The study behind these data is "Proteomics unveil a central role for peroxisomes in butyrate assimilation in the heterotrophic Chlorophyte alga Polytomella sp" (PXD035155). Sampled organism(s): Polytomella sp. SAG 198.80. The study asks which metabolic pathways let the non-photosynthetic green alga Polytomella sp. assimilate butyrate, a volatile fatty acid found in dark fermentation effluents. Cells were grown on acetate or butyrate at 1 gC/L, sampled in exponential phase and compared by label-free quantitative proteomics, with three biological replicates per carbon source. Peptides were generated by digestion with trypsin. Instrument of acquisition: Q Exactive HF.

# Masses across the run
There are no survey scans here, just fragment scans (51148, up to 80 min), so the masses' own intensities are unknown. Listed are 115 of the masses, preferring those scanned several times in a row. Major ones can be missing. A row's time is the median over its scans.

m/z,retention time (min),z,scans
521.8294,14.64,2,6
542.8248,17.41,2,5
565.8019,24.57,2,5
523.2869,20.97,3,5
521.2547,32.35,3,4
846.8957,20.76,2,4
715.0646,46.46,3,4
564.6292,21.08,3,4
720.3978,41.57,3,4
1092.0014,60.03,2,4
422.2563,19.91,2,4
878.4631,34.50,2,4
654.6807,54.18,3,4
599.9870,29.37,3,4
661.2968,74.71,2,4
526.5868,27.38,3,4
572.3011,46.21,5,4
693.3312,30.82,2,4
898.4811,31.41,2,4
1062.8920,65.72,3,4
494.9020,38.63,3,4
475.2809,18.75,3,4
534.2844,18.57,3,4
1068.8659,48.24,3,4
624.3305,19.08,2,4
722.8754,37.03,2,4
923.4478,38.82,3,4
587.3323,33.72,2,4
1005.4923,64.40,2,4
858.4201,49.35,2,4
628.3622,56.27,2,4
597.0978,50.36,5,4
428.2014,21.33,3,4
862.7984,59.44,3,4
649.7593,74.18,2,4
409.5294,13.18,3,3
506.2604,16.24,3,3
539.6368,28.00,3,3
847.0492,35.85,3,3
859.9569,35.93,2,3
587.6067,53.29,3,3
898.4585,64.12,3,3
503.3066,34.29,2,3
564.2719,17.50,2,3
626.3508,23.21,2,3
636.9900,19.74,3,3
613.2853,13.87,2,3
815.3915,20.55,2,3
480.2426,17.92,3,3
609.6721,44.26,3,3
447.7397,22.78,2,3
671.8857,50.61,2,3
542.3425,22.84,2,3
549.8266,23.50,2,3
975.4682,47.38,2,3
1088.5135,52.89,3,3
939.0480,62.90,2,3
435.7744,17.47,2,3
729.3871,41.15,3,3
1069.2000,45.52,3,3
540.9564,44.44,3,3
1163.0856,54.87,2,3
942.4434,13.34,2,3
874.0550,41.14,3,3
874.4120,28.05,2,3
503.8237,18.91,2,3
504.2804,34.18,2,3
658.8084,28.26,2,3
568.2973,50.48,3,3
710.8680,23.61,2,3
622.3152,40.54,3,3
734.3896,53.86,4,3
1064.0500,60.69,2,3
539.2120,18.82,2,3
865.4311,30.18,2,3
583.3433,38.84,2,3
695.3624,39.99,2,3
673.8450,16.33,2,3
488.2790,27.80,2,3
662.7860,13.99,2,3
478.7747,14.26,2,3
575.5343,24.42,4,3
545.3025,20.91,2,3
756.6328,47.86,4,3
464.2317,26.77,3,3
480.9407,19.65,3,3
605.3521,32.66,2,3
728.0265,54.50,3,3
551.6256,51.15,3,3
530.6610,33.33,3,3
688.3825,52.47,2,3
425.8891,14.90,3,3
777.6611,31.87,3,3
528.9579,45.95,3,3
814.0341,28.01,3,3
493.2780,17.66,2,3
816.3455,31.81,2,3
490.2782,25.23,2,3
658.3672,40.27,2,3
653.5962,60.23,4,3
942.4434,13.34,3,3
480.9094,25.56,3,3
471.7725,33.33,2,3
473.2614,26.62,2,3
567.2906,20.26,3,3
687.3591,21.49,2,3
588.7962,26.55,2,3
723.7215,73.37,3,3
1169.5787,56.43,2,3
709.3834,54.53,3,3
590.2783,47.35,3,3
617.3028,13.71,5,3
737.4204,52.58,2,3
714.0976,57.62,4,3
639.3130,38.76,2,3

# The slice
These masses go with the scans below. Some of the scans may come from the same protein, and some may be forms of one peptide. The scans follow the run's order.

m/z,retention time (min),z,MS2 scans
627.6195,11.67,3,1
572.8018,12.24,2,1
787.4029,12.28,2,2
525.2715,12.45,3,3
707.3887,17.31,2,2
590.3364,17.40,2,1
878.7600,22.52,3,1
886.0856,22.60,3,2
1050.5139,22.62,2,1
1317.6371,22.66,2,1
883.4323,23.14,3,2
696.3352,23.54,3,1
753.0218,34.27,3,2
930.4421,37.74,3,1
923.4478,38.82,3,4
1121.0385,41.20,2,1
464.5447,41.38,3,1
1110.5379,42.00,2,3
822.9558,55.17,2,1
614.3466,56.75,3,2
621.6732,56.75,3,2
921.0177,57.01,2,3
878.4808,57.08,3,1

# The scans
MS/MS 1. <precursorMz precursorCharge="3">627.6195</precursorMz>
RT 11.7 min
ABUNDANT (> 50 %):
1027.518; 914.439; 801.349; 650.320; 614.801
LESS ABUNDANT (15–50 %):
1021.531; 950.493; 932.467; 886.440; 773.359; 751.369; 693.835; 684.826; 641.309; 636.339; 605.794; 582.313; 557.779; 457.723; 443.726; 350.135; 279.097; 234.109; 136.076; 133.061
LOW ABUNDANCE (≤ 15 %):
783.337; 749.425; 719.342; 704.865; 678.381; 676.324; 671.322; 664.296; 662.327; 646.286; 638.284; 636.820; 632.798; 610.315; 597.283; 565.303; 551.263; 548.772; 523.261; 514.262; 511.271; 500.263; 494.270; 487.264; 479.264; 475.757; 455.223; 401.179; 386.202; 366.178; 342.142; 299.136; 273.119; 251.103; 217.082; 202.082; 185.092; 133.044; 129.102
Proposed peptide: YDAAKDHIISNASC(+57.02)TTN [confident]
Assigned peaks:
b7 801.349
b8 914.439
b9 1027.518
b12^2+ 650.320
b11^2+ 614.801
b11-18^2+ 605.794
a8 886.440
a7 773.359
b2 279.097
b13-18^2+ 684.826
y1 133.061
b3 350.135
b12-18^2+ 641.309
immonium Y 136.076
b10^2+ 557.779
y2 234.109
b8^2+ 457.723
b13^2+ 693.835
b6 664.296
b9^2+ 514.262
b10-18^2+ 548.772
a2 251.103
b7^2+ 401.179
b6-18 646.286
internal SNA 273.119
y2-17 217.082
b7-18 783.337
internal KDHI 494.270
internal SN 202.082
internal DAAK 386.202
internal DHI 366.178
internal DHII 479.264
immonium C(cam) 133.044

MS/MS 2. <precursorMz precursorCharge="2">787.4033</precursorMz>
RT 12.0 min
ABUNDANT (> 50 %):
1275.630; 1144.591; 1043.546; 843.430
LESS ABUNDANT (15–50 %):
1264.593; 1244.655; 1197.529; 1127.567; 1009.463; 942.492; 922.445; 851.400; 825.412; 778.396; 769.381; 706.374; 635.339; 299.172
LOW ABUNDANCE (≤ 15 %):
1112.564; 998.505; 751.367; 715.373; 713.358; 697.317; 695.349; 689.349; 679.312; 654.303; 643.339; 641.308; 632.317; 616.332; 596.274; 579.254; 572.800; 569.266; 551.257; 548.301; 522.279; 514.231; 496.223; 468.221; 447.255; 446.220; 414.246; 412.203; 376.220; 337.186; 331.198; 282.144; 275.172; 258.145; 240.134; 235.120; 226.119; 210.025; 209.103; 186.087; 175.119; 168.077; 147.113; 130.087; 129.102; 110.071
Proposed peptide: QGLMTTVHASTATQK [confident]
Assigned peaks:
y11 1144.591
y8 843.430
y12 1275.630
y10 1043.546
y7 706.374
precursor-18^2+ 778.396
y9 942.492
b11 1127.567
y6 635.339
b8-17 851.400
y8-18 825.412
b3 299.172
b9-17 922.445
b10-17 1009.463
b7-18 713.358
y3 376.220
y5 548.301
y1-18 129.102
b3-17 282.144
b5-17 514.231
b13-18^2+ 641.308
y11^2+ 572.800
b4-18 412.203
y2-17 258.145
y7-17 689.349
y1 147.113
b2 186.087
b6 632.317
y2 275.172
y10^2+ 522.279
internal HA 209.103
immonium H 110.071
y1-17 130.087
y4 447.255
b2-18 168.077

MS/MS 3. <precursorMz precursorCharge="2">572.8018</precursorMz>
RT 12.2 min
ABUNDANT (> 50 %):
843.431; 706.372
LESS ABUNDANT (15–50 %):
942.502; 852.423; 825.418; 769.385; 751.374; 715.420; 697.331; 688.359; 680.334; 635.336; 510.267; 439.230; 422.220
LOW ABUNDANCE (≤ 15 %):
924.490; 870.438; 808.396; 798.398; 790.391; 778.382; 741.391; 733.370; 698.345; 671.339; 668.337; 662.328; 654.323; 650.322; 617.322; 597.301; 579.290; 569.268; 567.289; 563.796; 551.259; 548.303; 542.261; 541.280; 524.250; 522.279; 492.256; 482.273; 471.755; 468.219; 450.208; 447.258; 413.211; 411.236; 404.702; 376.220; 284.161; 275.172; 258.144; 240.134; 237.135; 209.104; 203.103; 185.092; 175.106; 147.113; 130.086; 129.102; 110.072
Relative to scan 2, the neutral mass is about 429.20 Da lighter. Recurring here: that scan's y3, y4, y5, y6, y7, y8, y9 and y10^2+.
Proposed peptide: TTVHASTATQK [confident]
Assigned peaks:
y7 706.372
y8 843.431
y6 635.336
y8^2+ 422.220
b9-18 852.423
b8-18 751.374
y8-18 825.418
y9 942.502
b7-18 680.334
b5 510.267
b4 439.230
b8 769.385
y7-18 688.359
a4 411.236
y3 376.220
y5 548.303
b6 597.301
y2-17 258.144
y8-18^2+ 413.211
immonium H 110.072
b9 870.438
y1-18 129.102
y6-18 617.322
b7 698.345
b2 203.103
b2-18 185.092
y9^2+ 471.755
b6-18 579.290
internal HA 209.104
y9-18 924.490
a5 482.273
internal VH 237.135
y1-17 130.086
y2 275.172
y1 147.113
y4 447.258
y10^2+ 522.279
b3-18 284.161
b5-18 492.256
precursor-18^2+ 563.796
a8 741.391
a2 175.106

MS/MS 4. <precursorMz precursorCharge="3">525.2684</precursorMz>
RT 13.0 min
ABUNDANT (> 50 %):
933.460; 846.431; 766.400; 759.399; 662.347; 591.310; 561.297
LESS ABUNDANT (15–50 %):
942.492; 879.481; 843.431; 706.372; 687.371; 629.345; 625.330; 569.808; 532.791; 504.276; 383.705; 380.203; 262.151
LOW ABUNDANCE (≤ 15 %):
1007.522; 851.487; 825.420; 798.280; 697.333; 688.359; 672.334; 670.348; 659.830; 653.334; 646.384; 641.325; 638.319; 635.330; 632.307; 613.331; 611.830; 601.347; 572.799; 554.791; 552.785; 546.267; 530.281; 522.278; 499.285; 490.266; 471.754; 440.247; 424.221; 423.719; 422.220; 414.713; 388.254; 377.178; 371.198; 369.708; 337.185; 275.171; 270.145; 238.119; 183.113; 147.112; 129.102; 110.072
Same neutral mass as scan 2, in a different charge state. The peaks in common include that scan's y1, y2, y6, y7, y8, y9, y10^2+ and y11^2+.
Proposed peptide: QGLMTTVHASTATQK [probable]
Assigned peaks:
y8 843.431
y7 706.372
y9 942.492
y11^2+ 572.799
y2 275.171
y8^2+ 422.220
y7-18 688.359
y6 635.330
y12^2+ 638.319
y8-18 825.420
b6 632.307
y9^2+ 471.754
y1-18 129.102
y1 147.112
immonium H 110.072
y10^2+ 522.278

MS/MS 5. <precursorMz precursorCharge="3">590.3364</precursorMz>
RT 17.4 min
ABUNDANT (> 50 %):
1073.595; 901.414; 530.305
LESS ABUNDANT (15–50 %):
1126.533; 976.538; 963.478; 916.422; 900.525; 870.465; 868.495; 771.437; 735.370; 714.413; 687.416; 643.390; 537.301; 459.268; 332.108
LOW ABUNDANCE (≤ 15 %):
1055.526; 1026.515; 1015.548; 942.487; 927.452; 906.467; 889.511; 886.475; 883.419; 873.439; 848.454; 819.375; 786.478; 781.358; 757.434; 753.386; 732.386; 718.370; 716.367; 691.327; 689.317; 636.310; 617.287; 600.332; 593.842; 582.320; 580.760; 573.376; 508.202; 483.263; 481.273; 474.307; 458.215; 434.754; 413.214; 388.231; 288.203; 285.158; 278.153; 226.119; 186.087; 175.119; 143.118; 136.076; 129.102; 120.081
Proposed peptide: AVNANIIPSSTGAAKAVGK [probable]
Assigned peaks:
y12 1073.595
y12^2+ 537.301
y11 976.538
y6 573.376
y10 889.511
y1-18 129.102
y13^2+ 593.842
b3 285.158
a2 143.118
Probable co-eluting peptide: YDNVNVVTVR/2 at m/z 589.81, with y1 175.119, y4 474.307, y6 687.416, y8 900.525, y9 1015.548

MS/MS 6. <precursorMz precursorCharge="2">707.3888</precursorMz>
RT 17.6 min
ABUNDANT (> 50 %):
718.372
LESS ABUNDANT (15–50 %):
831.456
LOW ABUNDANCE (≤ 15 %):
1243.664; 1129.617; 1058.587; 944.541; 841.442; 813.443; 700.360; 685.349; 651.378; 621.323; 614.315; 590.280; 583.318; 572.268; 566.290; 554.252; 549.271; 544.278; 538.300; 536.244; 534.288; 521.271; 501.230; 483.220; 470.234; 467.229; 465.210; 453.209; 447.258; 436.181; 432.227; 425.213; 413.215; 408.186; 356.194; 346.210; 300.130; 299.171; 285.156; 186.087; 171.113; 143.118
Compared with scan 5, the neutral mass is about 355.22 Da lighter. Recurring here: scan 5's b3. Moved by the same mass: that scan's y10 to 534.288 (y6 here), y11 to 621.323 (y7 here), y12 to 718.372 (y8 here).
Proposed peptide: AVNANIIPSSTGAAK [confident]
Assigned peaks:
y8 718.372
y9 831.456
y11 1058.587
y10 944.541
y12 1129.617
b6 583.318
y8-18 700.360
b3 285.156
y6 534.288
y7 621.323
internal NANI 413.215
internal PSSTGA 501.230
internal NAN 300.130
b5-17 453.209
b5 470.234
y9-18 813.443
y13 1243.664
y5 447.258
b6-17 566.290
b4 356.194
y4 346.210
internal NA 186.087
b2 171.113
a2 143.118
internal ANI 299.171

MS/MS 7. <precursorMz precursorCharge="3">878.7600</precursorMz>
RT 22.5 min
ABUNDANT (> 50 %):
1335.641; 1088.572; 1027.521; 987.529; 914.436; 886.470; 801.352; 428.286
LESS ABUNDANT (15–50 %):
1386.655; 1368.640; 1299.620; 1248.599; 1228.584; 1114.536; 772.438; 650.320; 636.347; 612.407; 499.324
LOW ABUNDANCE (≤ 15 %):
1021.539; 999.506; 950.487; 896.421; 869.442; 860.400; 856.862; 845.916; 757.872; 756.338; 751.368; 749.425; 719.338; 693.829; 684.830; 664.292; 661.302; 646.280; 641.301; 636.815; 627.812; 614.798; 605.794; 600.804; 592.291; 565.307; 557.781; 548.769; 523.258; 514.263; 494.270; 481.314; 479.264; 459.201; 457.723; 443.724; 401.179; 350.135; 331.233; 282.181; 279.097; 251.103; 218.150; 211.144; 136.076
Against scan 1, this peptide measures about 753.42 Da heavier. Shared peaks include that scan's b8, b8^2+, b9, b9^2+, b10^2+, b11^2+, b12^2+ and b13^2+. Moved by the same mass: that scan's y1 to 886.470 (y8 here), y2 to 987.529 (y9 here).
Proposed peptide: YDAAKDHIISNASC(+57.02)TTNC(+57.02)LAPLAK [confident]
Assigned peaks:
y4 428.286
b8 914.436
y12 1335.641
b9 1027.521
b7 801.352
y10 1088.572
y8 886.470
y9 987.529
y11 1248.599
y5 499.324
b13 1386.655
y7 772.438
b12 1299.620
b13-18 1368.640
b11 1228.584
y6 612.407
b12^2+ 650.320
b10 1114.536
b11^2+ 614.798
b2 279.097
b3 350.135
b13-18^2+ 684.830
y2 218.150
b6 664.292
b8^2+ 457.723
b13^2+ 693.829
internal LAP 282.181
b11-18^2+ 605.794
b8-18 896.421
b7^2+ 401.179
b9^2+ 514.263
y8-17 869.442
immonium Y 136.076
b10-18^2+ 548.769
b10^2+ 557.781
y9^2+ 494.270
a2 251.103
b6-18 646.280
internal DHII 479.264
y3 331.233
internal NC(+57.02)LA 459.201
internal PL 211.144

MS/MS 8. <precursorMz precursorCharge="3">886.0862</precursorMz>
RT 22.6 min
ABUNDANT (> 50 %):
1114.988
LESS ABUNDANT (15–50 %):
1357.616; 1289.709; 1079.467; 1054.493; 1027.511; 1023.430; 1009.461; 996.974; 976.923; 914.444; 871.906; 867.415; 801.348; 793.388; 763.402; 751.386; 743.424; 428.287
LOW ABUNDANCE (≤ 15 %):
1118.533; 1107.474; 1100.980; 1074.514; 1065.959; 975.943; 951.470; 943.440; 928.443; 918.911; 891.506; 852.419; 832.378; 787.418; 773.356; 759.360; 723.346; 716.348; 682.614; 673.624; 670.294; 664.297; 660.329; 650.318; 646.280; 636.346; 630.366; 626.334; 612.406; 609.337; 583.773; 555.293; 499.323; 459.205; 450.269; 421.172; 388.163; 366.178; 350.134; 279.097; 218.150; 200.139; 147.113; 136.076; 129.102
Proposed peptide: no reliable match

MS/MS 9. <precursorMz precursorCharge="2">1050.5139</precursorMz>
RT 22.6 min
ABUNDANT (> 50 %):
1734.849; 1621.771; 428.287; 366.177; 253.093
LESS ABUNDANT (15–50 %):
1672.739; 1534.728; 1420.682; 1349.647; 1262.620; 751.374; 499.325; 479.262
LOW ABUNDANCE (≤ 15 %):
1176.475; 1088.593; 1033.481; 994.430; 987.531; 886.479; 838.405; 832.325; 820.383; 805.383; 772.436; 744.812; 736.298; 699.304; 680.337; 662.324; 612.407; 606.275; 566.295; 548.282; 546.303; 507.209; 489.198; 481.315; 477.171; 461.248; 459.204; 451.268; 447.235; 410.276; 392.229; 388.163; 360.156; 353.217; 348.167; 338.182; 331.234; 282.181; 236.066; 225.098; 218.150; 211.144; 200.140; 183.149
Compared with scan 7, this peptide measures about 534.24 Da lighter. The peaks in common include that scan's y2, y3, y4, y5, y6, y7, y8 and y9.
Proposed peptide: DHIISNASC(+71.04)TTNC(+57.02)LAPLAK [likely]
Assigned peaks:
y15 1621.771
b3 366.177
y16 1734.849
y4 428.287
b2 253.093
y12 1349.647
b15 1672.739
y13 1420.682
y14 1534.728
y11 1262.620
b7 751.374
b4 479.262
y5 499.325
b8 838.405
y9 987.531
b13^2+ 744.812
y7 772.436
y8 886.479
b6-18 662.324
b6 680.337
b5 566.295
b5-18 548.282
b9-18 994.430
b3-18 348.167
y2 218.150
internal LAP 282.181
y6 612.407
b13-17^2+ 736.298
a2 225.098
a4 451.268
internal PL 211.144
b4-18 461.248
y3 331.234
y4-18 410.276
internal PL-28 183.149
internal APLA 353.217
internal NC(+57.02)LA 459.204
a3 338.182
internal NC(+57.02)L 388.163
y2-18 200.140

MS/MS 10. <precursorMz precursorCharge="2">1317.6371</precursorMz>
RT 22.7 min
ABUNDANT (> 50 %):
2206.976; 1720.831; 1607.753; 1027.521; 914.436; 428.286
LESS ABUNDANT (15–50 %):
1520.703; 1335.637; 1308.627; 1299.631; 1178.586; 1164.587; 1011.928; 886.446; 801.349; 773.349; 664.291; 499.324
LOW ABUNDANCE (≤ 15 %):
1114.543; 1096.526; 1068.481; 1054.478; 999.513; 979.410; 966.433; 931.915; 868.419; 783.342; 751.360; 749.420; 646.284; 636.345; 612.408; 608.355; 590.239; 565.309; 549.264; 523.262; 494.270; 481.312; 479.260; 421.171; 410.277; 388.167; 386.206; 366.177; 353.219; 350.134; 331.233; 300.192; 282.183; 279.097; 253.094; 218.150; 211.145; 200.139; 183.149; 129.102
The same neutral mass as scan 7, at another charge and at about the same time. Recurring here: that scan's b10, b12, y2, y3, y4, y5, y6 and y12.
Proposed peptide: YDAAKDHIISNASC(+57.02)TTNC(+57.02)LAPLAK [confident]
Assigned peaks:
b20 2206.976
y16 1720.831
y4 428.286
b8 914.436
b9 1027.521
y15 1607.753
a8 886.446
precursor-18^2+ 1308.627
b7 801.349
y12 1335.637
b12 1299.631
y5 499.324
y14 1520.703
b6 664.291
y22^2+ 1178.586
b18^2+ 1011.928
b10 1114.543
b6-18 646.284
b19^2+ 1068.481
internal LAP 282.183
b3 350.134
y2 218.150
b17^2+ 931.915
y6 612.408
internal DHI 366.177
internal KDHI 494.270
b7-18 783.342
internal PL 211.145
b5 549.264
y4-18 410.277
internal DHII 479.260
b4 421.171
y3 331.233
b2 279.097
internal APLA 353.219
internal PL-28 183.149
y2-18 200.139
y1-18 129.102
internal DH 253.094
internal NC(+57.02)L 388.167

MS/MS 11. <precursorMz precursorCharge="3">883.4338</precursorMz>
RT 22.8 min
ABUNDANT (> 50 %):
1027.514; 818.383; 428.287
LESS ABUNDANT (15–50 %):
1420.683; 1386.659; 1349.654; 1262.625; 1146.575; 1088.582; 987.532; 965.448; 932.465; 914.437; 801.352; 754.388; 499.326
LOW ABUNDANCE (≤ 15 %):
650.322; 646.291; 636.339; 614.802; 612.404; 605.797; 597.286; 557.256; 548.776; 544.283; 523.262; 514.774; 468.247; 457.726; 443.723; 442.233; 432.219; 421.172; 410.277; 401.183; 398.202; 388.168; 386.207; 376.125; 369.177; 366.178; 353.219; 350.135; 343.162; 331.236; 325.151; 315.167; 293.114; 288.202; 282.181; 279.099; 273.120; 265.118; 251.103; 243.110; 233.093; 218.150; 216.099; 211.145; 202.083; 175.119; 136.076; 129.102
Compared with scan 10, this peptide measures about 14.02 Da heavier. The peaks in common include scan 10's b7, b8, b9, y2, y3, y4, y5 and y6. Moved by the same mass: that scan's y12 to 1349.654.
Proposed peptide: YDAAKDHIISNASC(+71.04)TTNC(+57.02)LAPLAK [probable]
Assigned peaks:
y4 428.287
b9 1027.514
y12 1349.654
y10 1088.582
b8 914.437
b7 801.352
y9 987.532
y11 1262.625
y13 1420.683
b13 1386.659
y5 499.326
y6 612.404
b2 279.099
b12^2+ 650.322
b11-18^2+ 605.797
y2 218.150
b3 350.135
b8^2+ 457.726
b6-18 646.291
b11^2+ 614.802
internal LAP 282.181
immonium Y 136.076
b10-18^2+ 548.776
a2 251.103
internal PL 211.145
b7^2+ 401.183
internal DHI 366.178
y3 331.236
internal SNA 273.120
internal AKD 315.167
y4-18 410.277
internal NC(+57.02)L 388.168
y1-18 129.102
b4 421.172
internal APLA 353.219
internal SN 202.083
internal TN 216.099

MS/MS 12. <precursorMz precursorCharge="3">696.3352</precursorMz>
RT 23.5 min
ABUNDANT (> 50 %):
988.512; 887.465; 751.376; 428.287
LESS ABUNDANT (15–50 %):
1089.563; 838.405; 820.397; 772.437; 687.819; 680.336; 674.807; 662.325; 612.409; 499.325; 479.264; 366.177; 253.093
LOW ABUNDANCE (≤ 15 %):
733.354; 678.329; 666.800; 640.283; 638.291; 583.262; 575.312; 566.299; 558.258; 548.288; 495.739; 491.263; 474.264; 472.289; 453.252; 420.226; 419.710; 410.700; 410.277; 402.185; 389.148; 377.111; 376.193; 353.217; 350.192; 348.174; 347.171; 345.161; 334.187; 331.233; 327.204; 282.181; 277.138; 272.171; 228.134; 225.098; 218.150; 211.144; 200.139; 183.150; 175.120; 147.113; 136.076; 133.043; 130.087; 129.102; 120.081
Against scan 7, the neutral mass is about 547.27 Da lighter. The peaks in common include scan 7's y2, y3, y4, y5, y6 and y7.
Proposed peptide: DHIISNASC(+57.02)TTN(+0.98)C(+57.02)LAPLAK [confident]
Assigned peaks:
y4 428.287
b7 751.376
y8 887.465
y9 988.512
b6 680.336
b3 366.177
y5 499.325
y7 772.437
b8-18 820.397
y10 1089.563
b8 838.405
b4 479.264
b6-18 662.325
b2 253.093
y6 612.409
b5 566.299
y2 218.150
b5-18 548.288
internal LAP 282.181
b7^2+ 376.193
immonium C(cam) 133.043
y1 147.113
internal APLA 353.217
b8-18^2+ 410.700
internal PL 211.144
y3 331.233
y1-18 129.102
b8^2+ 419.710
internal PL-28 183.150
y2-18 200.139
internal N(+0.98)C(+57.02)L 389.148
internal C(+57.02)LA 345.161
y4-18 410.277
internal TN(+0.98)C(+57.02) 377.111
y1-17 130.087
a2 225.098

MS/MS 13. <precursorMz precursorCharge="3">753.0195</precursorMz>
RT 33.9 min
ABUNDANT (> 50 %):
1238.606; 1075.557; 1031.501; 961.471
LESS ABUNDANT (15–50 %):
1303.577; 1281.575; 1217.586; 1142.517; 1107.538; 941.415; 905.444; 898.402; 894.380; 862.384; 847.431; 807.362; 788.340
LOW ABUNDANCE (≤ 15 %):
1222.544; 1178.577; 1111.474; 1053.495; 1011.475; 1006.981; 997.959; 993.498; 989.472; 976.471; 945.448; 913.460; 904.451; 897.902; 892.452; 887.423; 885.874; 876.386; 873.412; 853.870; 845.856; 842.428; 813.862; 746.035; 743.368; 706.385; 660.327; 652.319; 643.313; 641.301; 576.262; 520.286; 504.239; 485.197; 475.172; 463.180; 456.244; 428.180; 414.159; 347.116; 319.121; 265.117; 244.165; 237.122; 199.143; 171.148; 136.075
Proposed peptide: VVISAPSNDAPMFVM(+15.99)GVNNEK with a sodium ion in place of a proton (+21.982 Da) (unlocalised) [possible]
Assigned peaks:
y16-64^2+ 862.384
y16^2+ 894.380
y11-64 1217.586
y7 807.362
y11 1281.575
y6 660.327
y7-64 743.368
y15^2+ 845.856
y8-64 842.428
b10 976.471
b2 199.143
y4 504.239
y16-17^2+ 885.874
a2 171.148
y9 1053.495
y15-64^2+ 813.862
b9-18 887.423
y11^2+ 641.301

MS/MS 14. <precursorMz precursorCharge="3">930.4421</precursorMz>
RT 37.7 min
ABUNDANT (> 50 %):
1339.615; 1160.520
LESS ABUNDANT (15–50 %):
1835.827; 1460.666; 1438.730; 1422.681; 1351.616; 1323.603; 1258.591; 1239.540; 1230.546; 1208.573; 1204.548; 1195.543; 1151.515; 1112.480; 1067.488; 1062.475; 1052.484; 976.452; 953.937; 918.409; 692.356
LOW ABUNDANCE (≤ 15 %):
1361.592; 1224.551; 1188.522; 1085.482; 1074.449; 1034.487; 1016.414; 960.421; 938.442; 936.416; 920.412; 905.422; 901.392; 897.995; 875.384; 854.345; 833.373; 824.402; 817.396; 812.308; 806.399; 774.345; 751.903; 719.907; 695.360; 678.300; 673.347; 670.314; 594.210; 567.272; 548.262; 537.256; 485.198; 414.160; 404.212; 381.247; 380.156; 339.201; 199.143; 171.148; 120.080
Proposed peptide: VVISAPSNDAPMFVMGVNNEKYDAAK + a sodium ion in place of a proton (+21.982 Da) (site open) [probable]
Assigned peaks:
y21^2+ 1160.520
y12 1339.615
y11 1208.573
y21-18^2+ 1151.515
b12 1204.548
y23^2+ 1239.540
y9 1052.484
b13 1351.616
y23-18^2+ 1230.546
b10 976.452
y7 824.402
b2 199.143
y5 567.272
b9 905.422
y8 938.442
y12^2+ 670.314
y6 695.360
y7-18 806.399
a2 171.148
y9-18 1034.487
b4-18 381.247
y4 404.212
immonium F 120.080

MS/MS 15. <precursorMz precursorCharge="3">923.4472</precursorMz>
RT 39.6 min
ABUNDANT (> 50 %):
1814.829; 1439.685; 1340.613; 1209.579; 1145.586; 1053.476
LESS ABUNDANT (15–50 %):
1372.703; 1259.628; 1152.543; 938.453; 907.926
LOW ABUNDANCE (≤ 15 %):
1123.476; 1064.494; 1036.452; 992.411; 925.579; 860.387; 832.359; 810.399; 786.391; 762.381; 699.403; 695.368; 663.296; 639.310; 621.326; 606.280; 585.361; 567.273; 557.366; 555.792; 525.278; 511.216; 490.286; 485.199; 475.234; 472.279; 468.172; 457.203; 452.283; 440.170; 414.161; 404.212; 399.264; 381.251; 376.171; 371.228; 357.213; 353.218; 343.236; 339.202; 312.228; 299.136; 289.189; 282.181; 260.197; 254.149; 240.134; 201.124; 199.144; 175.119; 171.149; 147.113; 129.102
Compared with scan 14, this peptide measures about 20.98 Da lighter. Recurring here: scan 14's b2, y4, y5, y6 and y8.
Proposed peptide: VVISAPSNDAPMFVMGVN(+0.98)NEKYDAAK [probable]
Assigned peaks:
y16 1814.829
y12 1340.613
y11 1209.579
y9 1053.476
y13 1439.685
y8 938.453
y10 1152.543
y16^2+ 907.926
b2 199.144
internal PSND 414.161
y9-17 1036.452
internal PSNDA 485.199
internal PMFVMG 663.296
internal PMF 376.171
a2 171.149
y6 695.368
y5 567.273
b4-18 381.251
internal PMFVM 606.280
internal VISA 371.228
y1-18 129.102
b5-18 452.283
internal PMFV 475.234
y1 147.113
internal PSN 299.136
b3 312.228
y2-17 201.124
b4 399.264
y4 404.212
y3 289.189

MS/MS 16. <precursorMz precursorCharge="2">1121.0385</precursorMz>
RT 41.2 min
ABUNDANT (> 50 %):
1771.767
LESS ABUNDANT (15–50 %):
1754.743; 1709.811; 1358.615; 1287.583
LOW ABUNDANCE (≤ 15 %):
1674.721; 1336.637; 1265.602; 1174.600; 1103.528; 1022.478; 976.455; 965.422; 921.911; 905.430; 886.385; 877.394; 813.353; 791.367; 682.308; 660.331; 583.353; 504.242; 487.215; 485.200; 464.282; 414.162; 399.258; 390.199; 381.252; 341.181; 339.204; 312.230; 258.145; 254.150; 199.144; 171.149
Against scan 14, the neutral mass is about 548.24 Da lighter. Shared peaks include scan 14's b2, b9 and b10. Moved by the same mass, divided by the ion's charge: that scan's y8 to 390.199 (y3 here), y9 to 504.242 (y4 here), y11 to 660.331 (y6 here), y12 to 791.367 (y7 here), y21^2+ to 886.385 (y16^2+ here).
Proposed peptide: VVISAPSNDAPMFVMGVNNEK, carrying a sodium ion in place of a proton (+21.982 Da) at an undetermined site [probable]
Assigned peaks:
y16 1771.767
y16-17 1754.743
b9 905.430
y15 1674.721
y16^2+ 886.385
y12 1336.637
y11 1265.602
y17^2+ 921.911
y7 791.367
y18^2+ 965.422
y6 660.331
b2 199.144
y4 504.242
y16-18^2+ 877.394
b10 976.455
b4-18 381.252
a2 171.149
y3 390.199
y4-17 487.215
b4 399.258
b3 312.230
y2-18 258.145

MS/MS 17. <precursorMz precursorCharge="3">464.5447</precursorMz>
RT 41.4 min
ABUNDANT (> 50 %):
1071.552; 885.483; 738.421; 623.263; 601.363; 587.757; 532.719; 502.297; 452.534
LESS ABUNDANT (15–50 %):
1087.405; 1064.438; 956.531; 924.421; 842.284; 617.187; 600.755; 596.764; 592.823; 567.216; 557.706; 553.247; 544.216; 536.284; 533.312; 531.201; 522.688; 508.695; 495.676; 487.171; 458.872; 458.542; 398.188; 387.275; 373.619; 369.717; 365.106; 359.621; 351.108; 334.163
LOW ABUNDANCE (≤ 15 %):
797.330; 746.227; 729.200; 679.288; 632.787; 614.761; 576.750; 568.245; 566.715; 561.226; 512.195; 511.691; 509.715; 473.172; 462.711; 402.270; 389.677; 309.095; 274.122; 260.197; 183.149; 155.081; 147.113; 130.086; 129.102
Proposed peptide: QASYEEIMAALK plus a calcium ion in place of two protons (+37.947 Da), site not determined [probable]
Assigned peaks:
y10-18^2+ 587.757
y10^2+ 596.764
b5 617.187
y9^2+ 553.247
y5 533.312
precursor-17^3+ 458.872
precursor-18^3+ 458.542
y8-18 924.421
b7-17 842.284
b6-17 729.200
b6 746.227
y4 402.270
y8-18^2+ 462.711
y1 147.113
internal MAA 274.122
y1-18 129.102
y2 260.197
y1-17 130.086

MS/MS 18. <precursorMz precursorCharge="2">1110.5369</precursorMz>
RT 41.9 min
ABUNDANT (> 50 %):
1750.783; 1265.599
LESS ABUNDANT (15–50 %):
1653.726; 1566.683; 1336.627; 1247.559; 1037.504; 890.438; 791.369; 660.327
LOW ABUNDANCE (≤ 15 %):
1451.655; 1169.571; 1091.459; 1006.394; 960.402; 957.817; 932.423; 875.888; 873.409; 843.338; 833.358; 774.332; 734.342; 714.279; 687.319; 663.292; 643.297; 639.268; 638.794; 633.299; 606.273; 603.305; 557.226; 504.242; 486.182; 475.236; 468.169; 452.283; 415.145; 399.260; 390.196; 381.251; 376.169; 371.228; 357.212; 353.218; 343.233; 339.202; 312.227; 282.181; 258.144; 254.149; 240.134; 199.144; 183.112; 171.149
Compared with scan 15, this peptide measures about 548.26 Da lighter. The peaks in common include scan 15's b2, b3 and b4. Shifted by that mass: that scan's y8 to 390.196 (y3 here).
Proposed peptide: VVISAPSN(+0.98)DAPMFVMGVNNEK [confident]
Assigned peaks:
y11 1265.599
y16 1750.783
y12 1336.627
y7 791.369
y6 660.327
y14 1566.683
y15 1653.726
y8 890.438
y9 1037.504
y16^2+ 875.888
y13 1451.655
y4 504.242
internal PSN(+0.98)DA 486.182
b2 199.144
internal PSN(+0.98)D 415.145
b4-18 381.251
y5 603.305
y11^2+ 633.299
y7-17 774.332
y8-17 873.409
internal PMFV 475.236
b5-18 452.283
a2 171.149
internal PMFVM 606.273
y3 390.196
y2-18 258.144
b3 312.227
y6-17 643.297
internal PMF 376.169
b4 399.260
internal VISA 371.228

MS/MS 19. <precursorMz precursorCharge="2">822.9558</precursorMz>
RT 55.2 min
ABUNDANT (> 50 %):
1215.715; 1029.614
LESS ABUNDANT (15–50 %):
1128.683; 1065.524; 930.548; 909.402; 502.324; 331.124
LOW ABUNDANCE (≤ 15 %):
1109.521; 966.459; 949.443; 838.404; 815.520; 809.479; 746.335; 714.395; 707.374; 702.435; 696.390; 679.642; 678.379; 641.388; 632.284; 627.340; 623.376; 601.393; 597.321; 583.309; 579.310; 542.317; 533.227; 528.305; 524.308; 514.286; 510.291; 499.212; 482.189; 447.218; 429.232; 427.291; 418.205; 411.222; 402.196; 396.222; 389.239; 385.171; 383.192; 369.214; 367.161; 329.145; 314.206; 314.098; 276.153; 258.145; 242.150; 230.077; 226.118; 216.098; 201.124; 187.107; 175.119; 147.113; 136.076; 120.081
Proposed peptide: TNDVSVVDLTVLLEK [confident]
Assigned peaks:
y11 1215.715
y9 1029.614
b3 331.124
y8 930.548
y4 502.324
y10 1128.683
y7 815.520
y6 702.435
b2 216.098
y3 389.239
b5-18 499.212
internal VDLT 429.232
b3-17 314.098
y5 601.393
internal TV 201.124
internal ND 230.077
y2 276.153
internal VS 187.107
internal LTVL 427.291
internal NDV 329.145
y2-18 258.145
y1 147.113
internal LTV 314.206

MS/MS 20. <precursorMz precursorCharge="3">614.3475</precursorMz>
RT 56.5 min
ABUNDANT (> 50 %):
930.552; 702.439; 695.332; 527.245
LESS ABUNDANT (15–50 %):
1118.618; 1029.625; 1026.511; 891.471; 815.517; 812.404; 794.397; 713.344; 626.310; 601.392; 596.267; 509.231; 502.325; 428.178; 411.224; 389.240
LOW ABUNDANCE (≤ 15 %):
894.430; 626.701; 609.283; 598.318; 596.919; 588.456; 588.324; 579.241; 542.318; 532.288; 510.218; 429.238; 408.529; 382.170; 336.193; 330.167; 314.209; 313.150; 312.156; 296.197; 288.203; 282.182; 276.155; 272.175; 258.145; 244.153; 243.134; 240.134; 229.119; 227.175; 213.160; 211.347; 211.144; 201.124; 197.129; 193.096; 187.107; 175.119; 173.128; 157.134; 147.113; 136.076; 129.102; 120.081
Relative to scan 19, the neutral mass is about 196.12 Da heavier. Recurring here: scan 19's y2, y3, y4, y5, y6, y7, y8 and y9. Moved by the same mass: that scan's b3 to 527.245 (b5 here).
Proposed peptide: VPTNDVSVVDLTVLLEK [confident]
Assigned peaks:
b7-18 695.332
y8 930.552
y6 702.439
b5 527.245
b10 1026.511
b8 812.404
b8-18 794.397
b7 713.344
internal PTND 428.178
y4 502.325
y5 601.392
y9 1029.625
b6 626.310
y3 389.240
y7 815.517
b5-18 509.231
y2 276.155
a6 598.318
internal TV 201.124
internal LTV 314.209
internal DLT-18 312.156
b6-17 609.283
internal DLT 330.167
y2-18 258.145
b5-17 510.218
internal VDLT 429.238
y1 147.113
y1-18 129.102
internal LTV-18 296.197
b2 197.129
internal VL 213.160
internal DL 229.119
internal LE 243.134
internal TV-28 173.128
internal LL 227.175
internal PTN 313.150
internal VS 187.107

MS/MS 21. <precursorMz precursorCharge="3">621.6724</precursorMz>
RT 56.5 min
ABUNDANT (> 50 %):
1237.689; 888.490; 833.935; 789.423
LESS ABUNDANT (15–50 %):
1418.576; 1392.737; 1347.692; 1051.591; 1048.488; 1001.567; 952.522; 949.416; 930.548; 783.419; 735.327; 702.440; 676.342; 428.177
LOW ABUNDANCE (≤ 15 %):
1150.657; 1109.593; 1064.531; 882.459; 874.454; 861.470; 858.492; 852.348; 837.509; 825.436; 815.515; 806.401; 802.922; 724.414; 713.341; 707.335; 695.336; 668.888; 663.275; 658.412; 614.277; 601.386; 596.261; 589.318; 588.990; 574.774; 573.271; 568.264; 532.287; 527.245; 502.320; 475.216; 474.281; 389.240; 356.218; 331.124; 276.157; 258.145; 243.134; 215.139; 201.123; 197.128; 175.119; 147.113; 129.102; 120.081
Relative to scan 20, this peptide measures about 21.97 Da heavier. The peaks in common include that scan's b7, y1, y2, y3, y4, y5, y6 and y7. Moved by the same mass: that scan's b10 to 1048.488, y8 to 952.522, y9 to 1051.591.
Proposed peptide: VPTNDVSVVDLTVLLEK plus a sodium ion in place of a proton (+21.982 Da), site not determined [probable]
Assigned peaks:
y11 1237.689
y15^2+ 833.935
y9 1051.591
y8 952.522
y14^2+ 783.419
b10 1048.488
y6 702.440
internal PTND 428.177
y10 1150.657
y15-17^2+ 825.436
y3 389.240
y7 815.515
y5 601.386
y16^2+ 882.459
b5 527.245
internal PTNDVS 614.277
y2-18 258.145
y4 502.320
internal LE 243.134
y2 276.157
b7-18 695.336
internal LT 215.139
b7 713.341
y12^2+ 668.888
internal TV 201.123
internal TND 331.124
y1 147.113
internal LLE 356.218
b2 197.128
y1-18 129.102

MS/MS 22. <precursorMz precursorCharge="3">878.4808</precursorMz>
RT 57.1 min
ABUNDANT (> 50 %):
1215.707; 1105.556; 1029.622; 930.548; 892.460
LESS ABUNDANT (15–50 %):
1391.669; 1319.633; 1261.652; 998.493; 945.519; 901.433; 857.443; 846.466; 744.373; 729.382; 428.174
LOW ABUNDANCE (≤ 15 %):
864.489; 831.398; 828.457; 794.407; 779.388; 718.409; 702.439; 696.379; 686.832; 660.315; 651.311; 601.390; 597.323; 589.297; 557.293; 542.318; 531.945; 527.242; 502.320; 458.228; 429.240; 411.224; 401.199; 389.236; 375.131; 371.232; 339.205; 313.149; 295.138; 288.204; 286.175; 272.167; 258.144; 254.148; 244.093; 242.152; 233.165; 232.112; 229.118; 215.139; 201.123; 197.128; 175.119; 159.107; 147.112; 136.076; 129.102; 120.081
Against scan 20, the neutral mass is about 792.40 Da heavier. Shared peaks include that scan's y1, y3, y4, y5, y6, y8 and y9. Shifted by that mass: scan 20's b5 to 1319.633 (b12 here).
Proposed peptide: LTGM(+15.99)AFRVPTNDVSVVDLTVLLEK [probable]
Assigned peaks:
y11 1215.707
y9 1029.622
y8 930.548
b8 892.460
b12 1319.633
internal PTND 428.174
b17-17^2+ 901.433
b14-18^2+ 744.373
y6 702.439
y4 502.320
b12^2+ 660.315
b15-17^2+ 794.407
internal PTNDV 527.242
b12-18^2+ 651.311
y5 601.390
y3 389.236
internal VSV 286.175
immonium F 120.081
y2-18 258.144
b2 215.139
internal DVSV 401.199
internal PTN 313.149
y1-18 129.102
internal PTN-18 295.138
b3-18 254.148
internal TV 201.123
b2-18 197.128
y3-18 371.232
y1 147.112
internal DL 229.118

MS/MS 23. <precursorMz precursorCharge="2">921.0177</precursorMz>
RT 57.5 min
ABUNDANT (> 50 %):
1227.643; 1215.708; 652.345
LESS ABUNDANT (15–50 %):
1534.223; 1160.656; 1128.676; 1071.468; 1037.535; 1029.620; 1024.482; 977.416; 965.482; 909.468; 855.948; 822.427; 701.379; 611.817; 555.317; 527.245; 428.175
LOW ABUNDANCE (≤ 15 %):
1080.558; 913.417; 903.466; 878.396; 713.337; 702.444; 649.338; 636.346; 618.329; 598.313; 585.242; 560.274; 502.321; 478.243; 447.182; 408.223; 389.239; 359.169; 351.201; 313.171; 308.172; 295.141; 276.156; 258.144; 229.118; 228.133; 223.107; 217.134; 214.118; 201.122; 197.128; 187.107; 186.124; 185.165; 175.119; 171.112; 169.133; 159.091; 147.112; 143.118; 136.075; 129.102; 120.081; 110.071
The same neutral mass as scan 20, at another charge. Recurring here: that scan's b5, b7, y1, y2, y3, y4, y6 and y9.
Proposed peptide: VPTNDVSVVDLTVLLEK [confident]
Assigned peaks:
y11 1215.708
y9 1029.620
internal PTND 428.175
y10 1128.676
b5 527.245
y4 502.321
b7 713.337
y3 389.239
y6 702.444
b2 197.128
y2-18 258.144
y1 147.112
a2 169.133
y2 276.156
y1-18 129.102

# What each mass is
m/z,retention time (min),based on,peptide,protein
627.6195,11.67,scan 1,YDAAKDHIISNASC(+57.02)TTN,Glyceraldehyde-3-phosphate dehydrogenase (A0A7S0V1G1)
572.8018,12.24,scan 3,TTVHASTATQK,Glyceraldehyde-3-phosphate dehydrogenase (A0A7S0V1G1)
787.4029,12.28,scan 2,QGLMTTVHASTATQK,Glyceraldehyde-3-phosphate dehydrogenase (A0A7S0V1G1)
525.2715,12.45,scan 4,QGLMTTVHASTATQK,Glyceraldehyde-3-phosphate dehydrogenase (A0A7S0V1G1)
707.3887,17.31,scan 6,AVNANIIPSSTGAAK,Glyceraldehyde-3-phosphate dehydrogenase (A0A7S0V1G1)
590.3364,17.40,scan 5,AVNANIIPSSTGAAKAVGK,Glyceraldehyde-3-phosphate dehydrogenase (A0A7S0V1G1)
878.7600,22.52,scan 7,YDAAKDHIISNASC(+57.02)TTNC(+57.02)LAPLAK,Glyceraldehyde-3-phosphate dehydrogenase (A0A7S0V1G1)
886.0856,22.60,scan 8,not assigned,-
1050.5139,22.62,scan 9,DHIISNASC(+71.04)TTNC(+57.02)LAPLAK (uncertain),"Glyceraldehyde-3-phosphate dehydrogenase (A0A7S0V1G1), if the peptide is right"
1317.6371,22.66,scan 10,YDAAKDHIISNASC(+57.02)TTNC(+57.02)LAPLAK,Glyceraldehyde-3-phosphate dehydrogenase (A0A7S0V1G1)
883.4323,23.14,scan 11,YDAAKDHIISNASC(+71.04)TTNC(+57.02)LAPLAK,Glyceraldehyde-3-phosphate dehydrogenase (A0A7S0V1G1)
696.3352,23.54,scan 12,DHIISNASC(+57.02)TTN(+0.98)C(+57.02)LAPLAK,Glyceraldehyde-3-phosphate dehydrogenase (A0A7S0V1G1)
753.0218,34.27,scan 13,"VVISAPSNDAPMFVM(+15.99)GVNNEK, carrying a sodium ion in place of a proton (+21.982 Da) at an undetermined site (only a guess)","Glyceraldehyde-3-phosphate dehydrogenase (A0A7S0V1G1), if the peptide is right"
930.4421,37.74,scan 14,VVISAPSNDAPMFVMGVNNEKYDAAK with a sodium ion in place of a proton (+21.982 Da) (unlocalised),Glyceraldehyde-3-phosphate dehydrogenase (A0A7S0V1G1)
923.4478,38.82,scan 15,VVISAPSNDAPMFVMGVN(+0.98)NEKYDAAK,Glyceraldehyde-3-phosphate dehydrogenase (A0A7S0V1G1)
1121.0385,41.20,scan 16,"VVISAPSNDAPMFVMGVNNEK plus a sodium ion in place of a proton (+21.982 Da), site not determined",Glyceraldehyde-3-phosphate dehydrogenase (A0A7S0V1G1)
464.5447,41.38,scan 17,QASYEEIMAALK with a calcium ion in place of two protons (+37.947 Da); the site is not settled,Glyceraldehyde-3-phosphate dehydrogenase (A0A7S0V1G1)
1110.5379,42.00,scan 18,VVISAPSN(+0.98)DAPMFVMGVNNEK,Glyceraldehyde-3-phosphate dehydrogenase (A0A7S0V1G1)
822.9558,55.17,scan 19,TNDVSVVDLTVLLEK,Glyceraldehyde-3-phosphate dehydrogenase (A0A7S0V1G1)
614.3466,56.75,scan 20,VPTNDVSVVDLTVLLEK,Glyceraldehyde-3-phosphate dehydrogenase (A0A7S0V1G1)
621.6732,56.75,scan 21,VPTNDVSVVDLTVLLEK with a sodium ion in place of a proton (+21.982 Da); the site is not settled,Glyceraldehyde-3-phosphate dehydrogenase (A0A7S0V1G1)
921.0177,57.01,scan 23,VPTNDVSVVDLTVLLEK,Glyceraldehyde-3-phosphate dehydrogenase (A0A7S0V1G1)
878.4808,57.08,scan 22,LTGM(+15.99)AFRVPTNDVSVVDLTVLLEK,Glyceraldehyde-3-phosphate dehydrogenase (A0A7S0V1G1)

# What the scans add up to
- Scans 1, 2, 3, 4, 5, 6, 7, 10, 11, 12, 14, 15, 16, 17, 18, 19, 20, 21, 22 and 23: 13 peptides of Glyceraldehyde-3-phosphate dehydrogenase (PPAR00522_LOCUS9514, A0A7S0V1G1, Polytomella parva). These scans cover residues 146-190, 200-214, 229-247 and 256-291 of its 366 residues. Scans 9 and 13 may belong here too.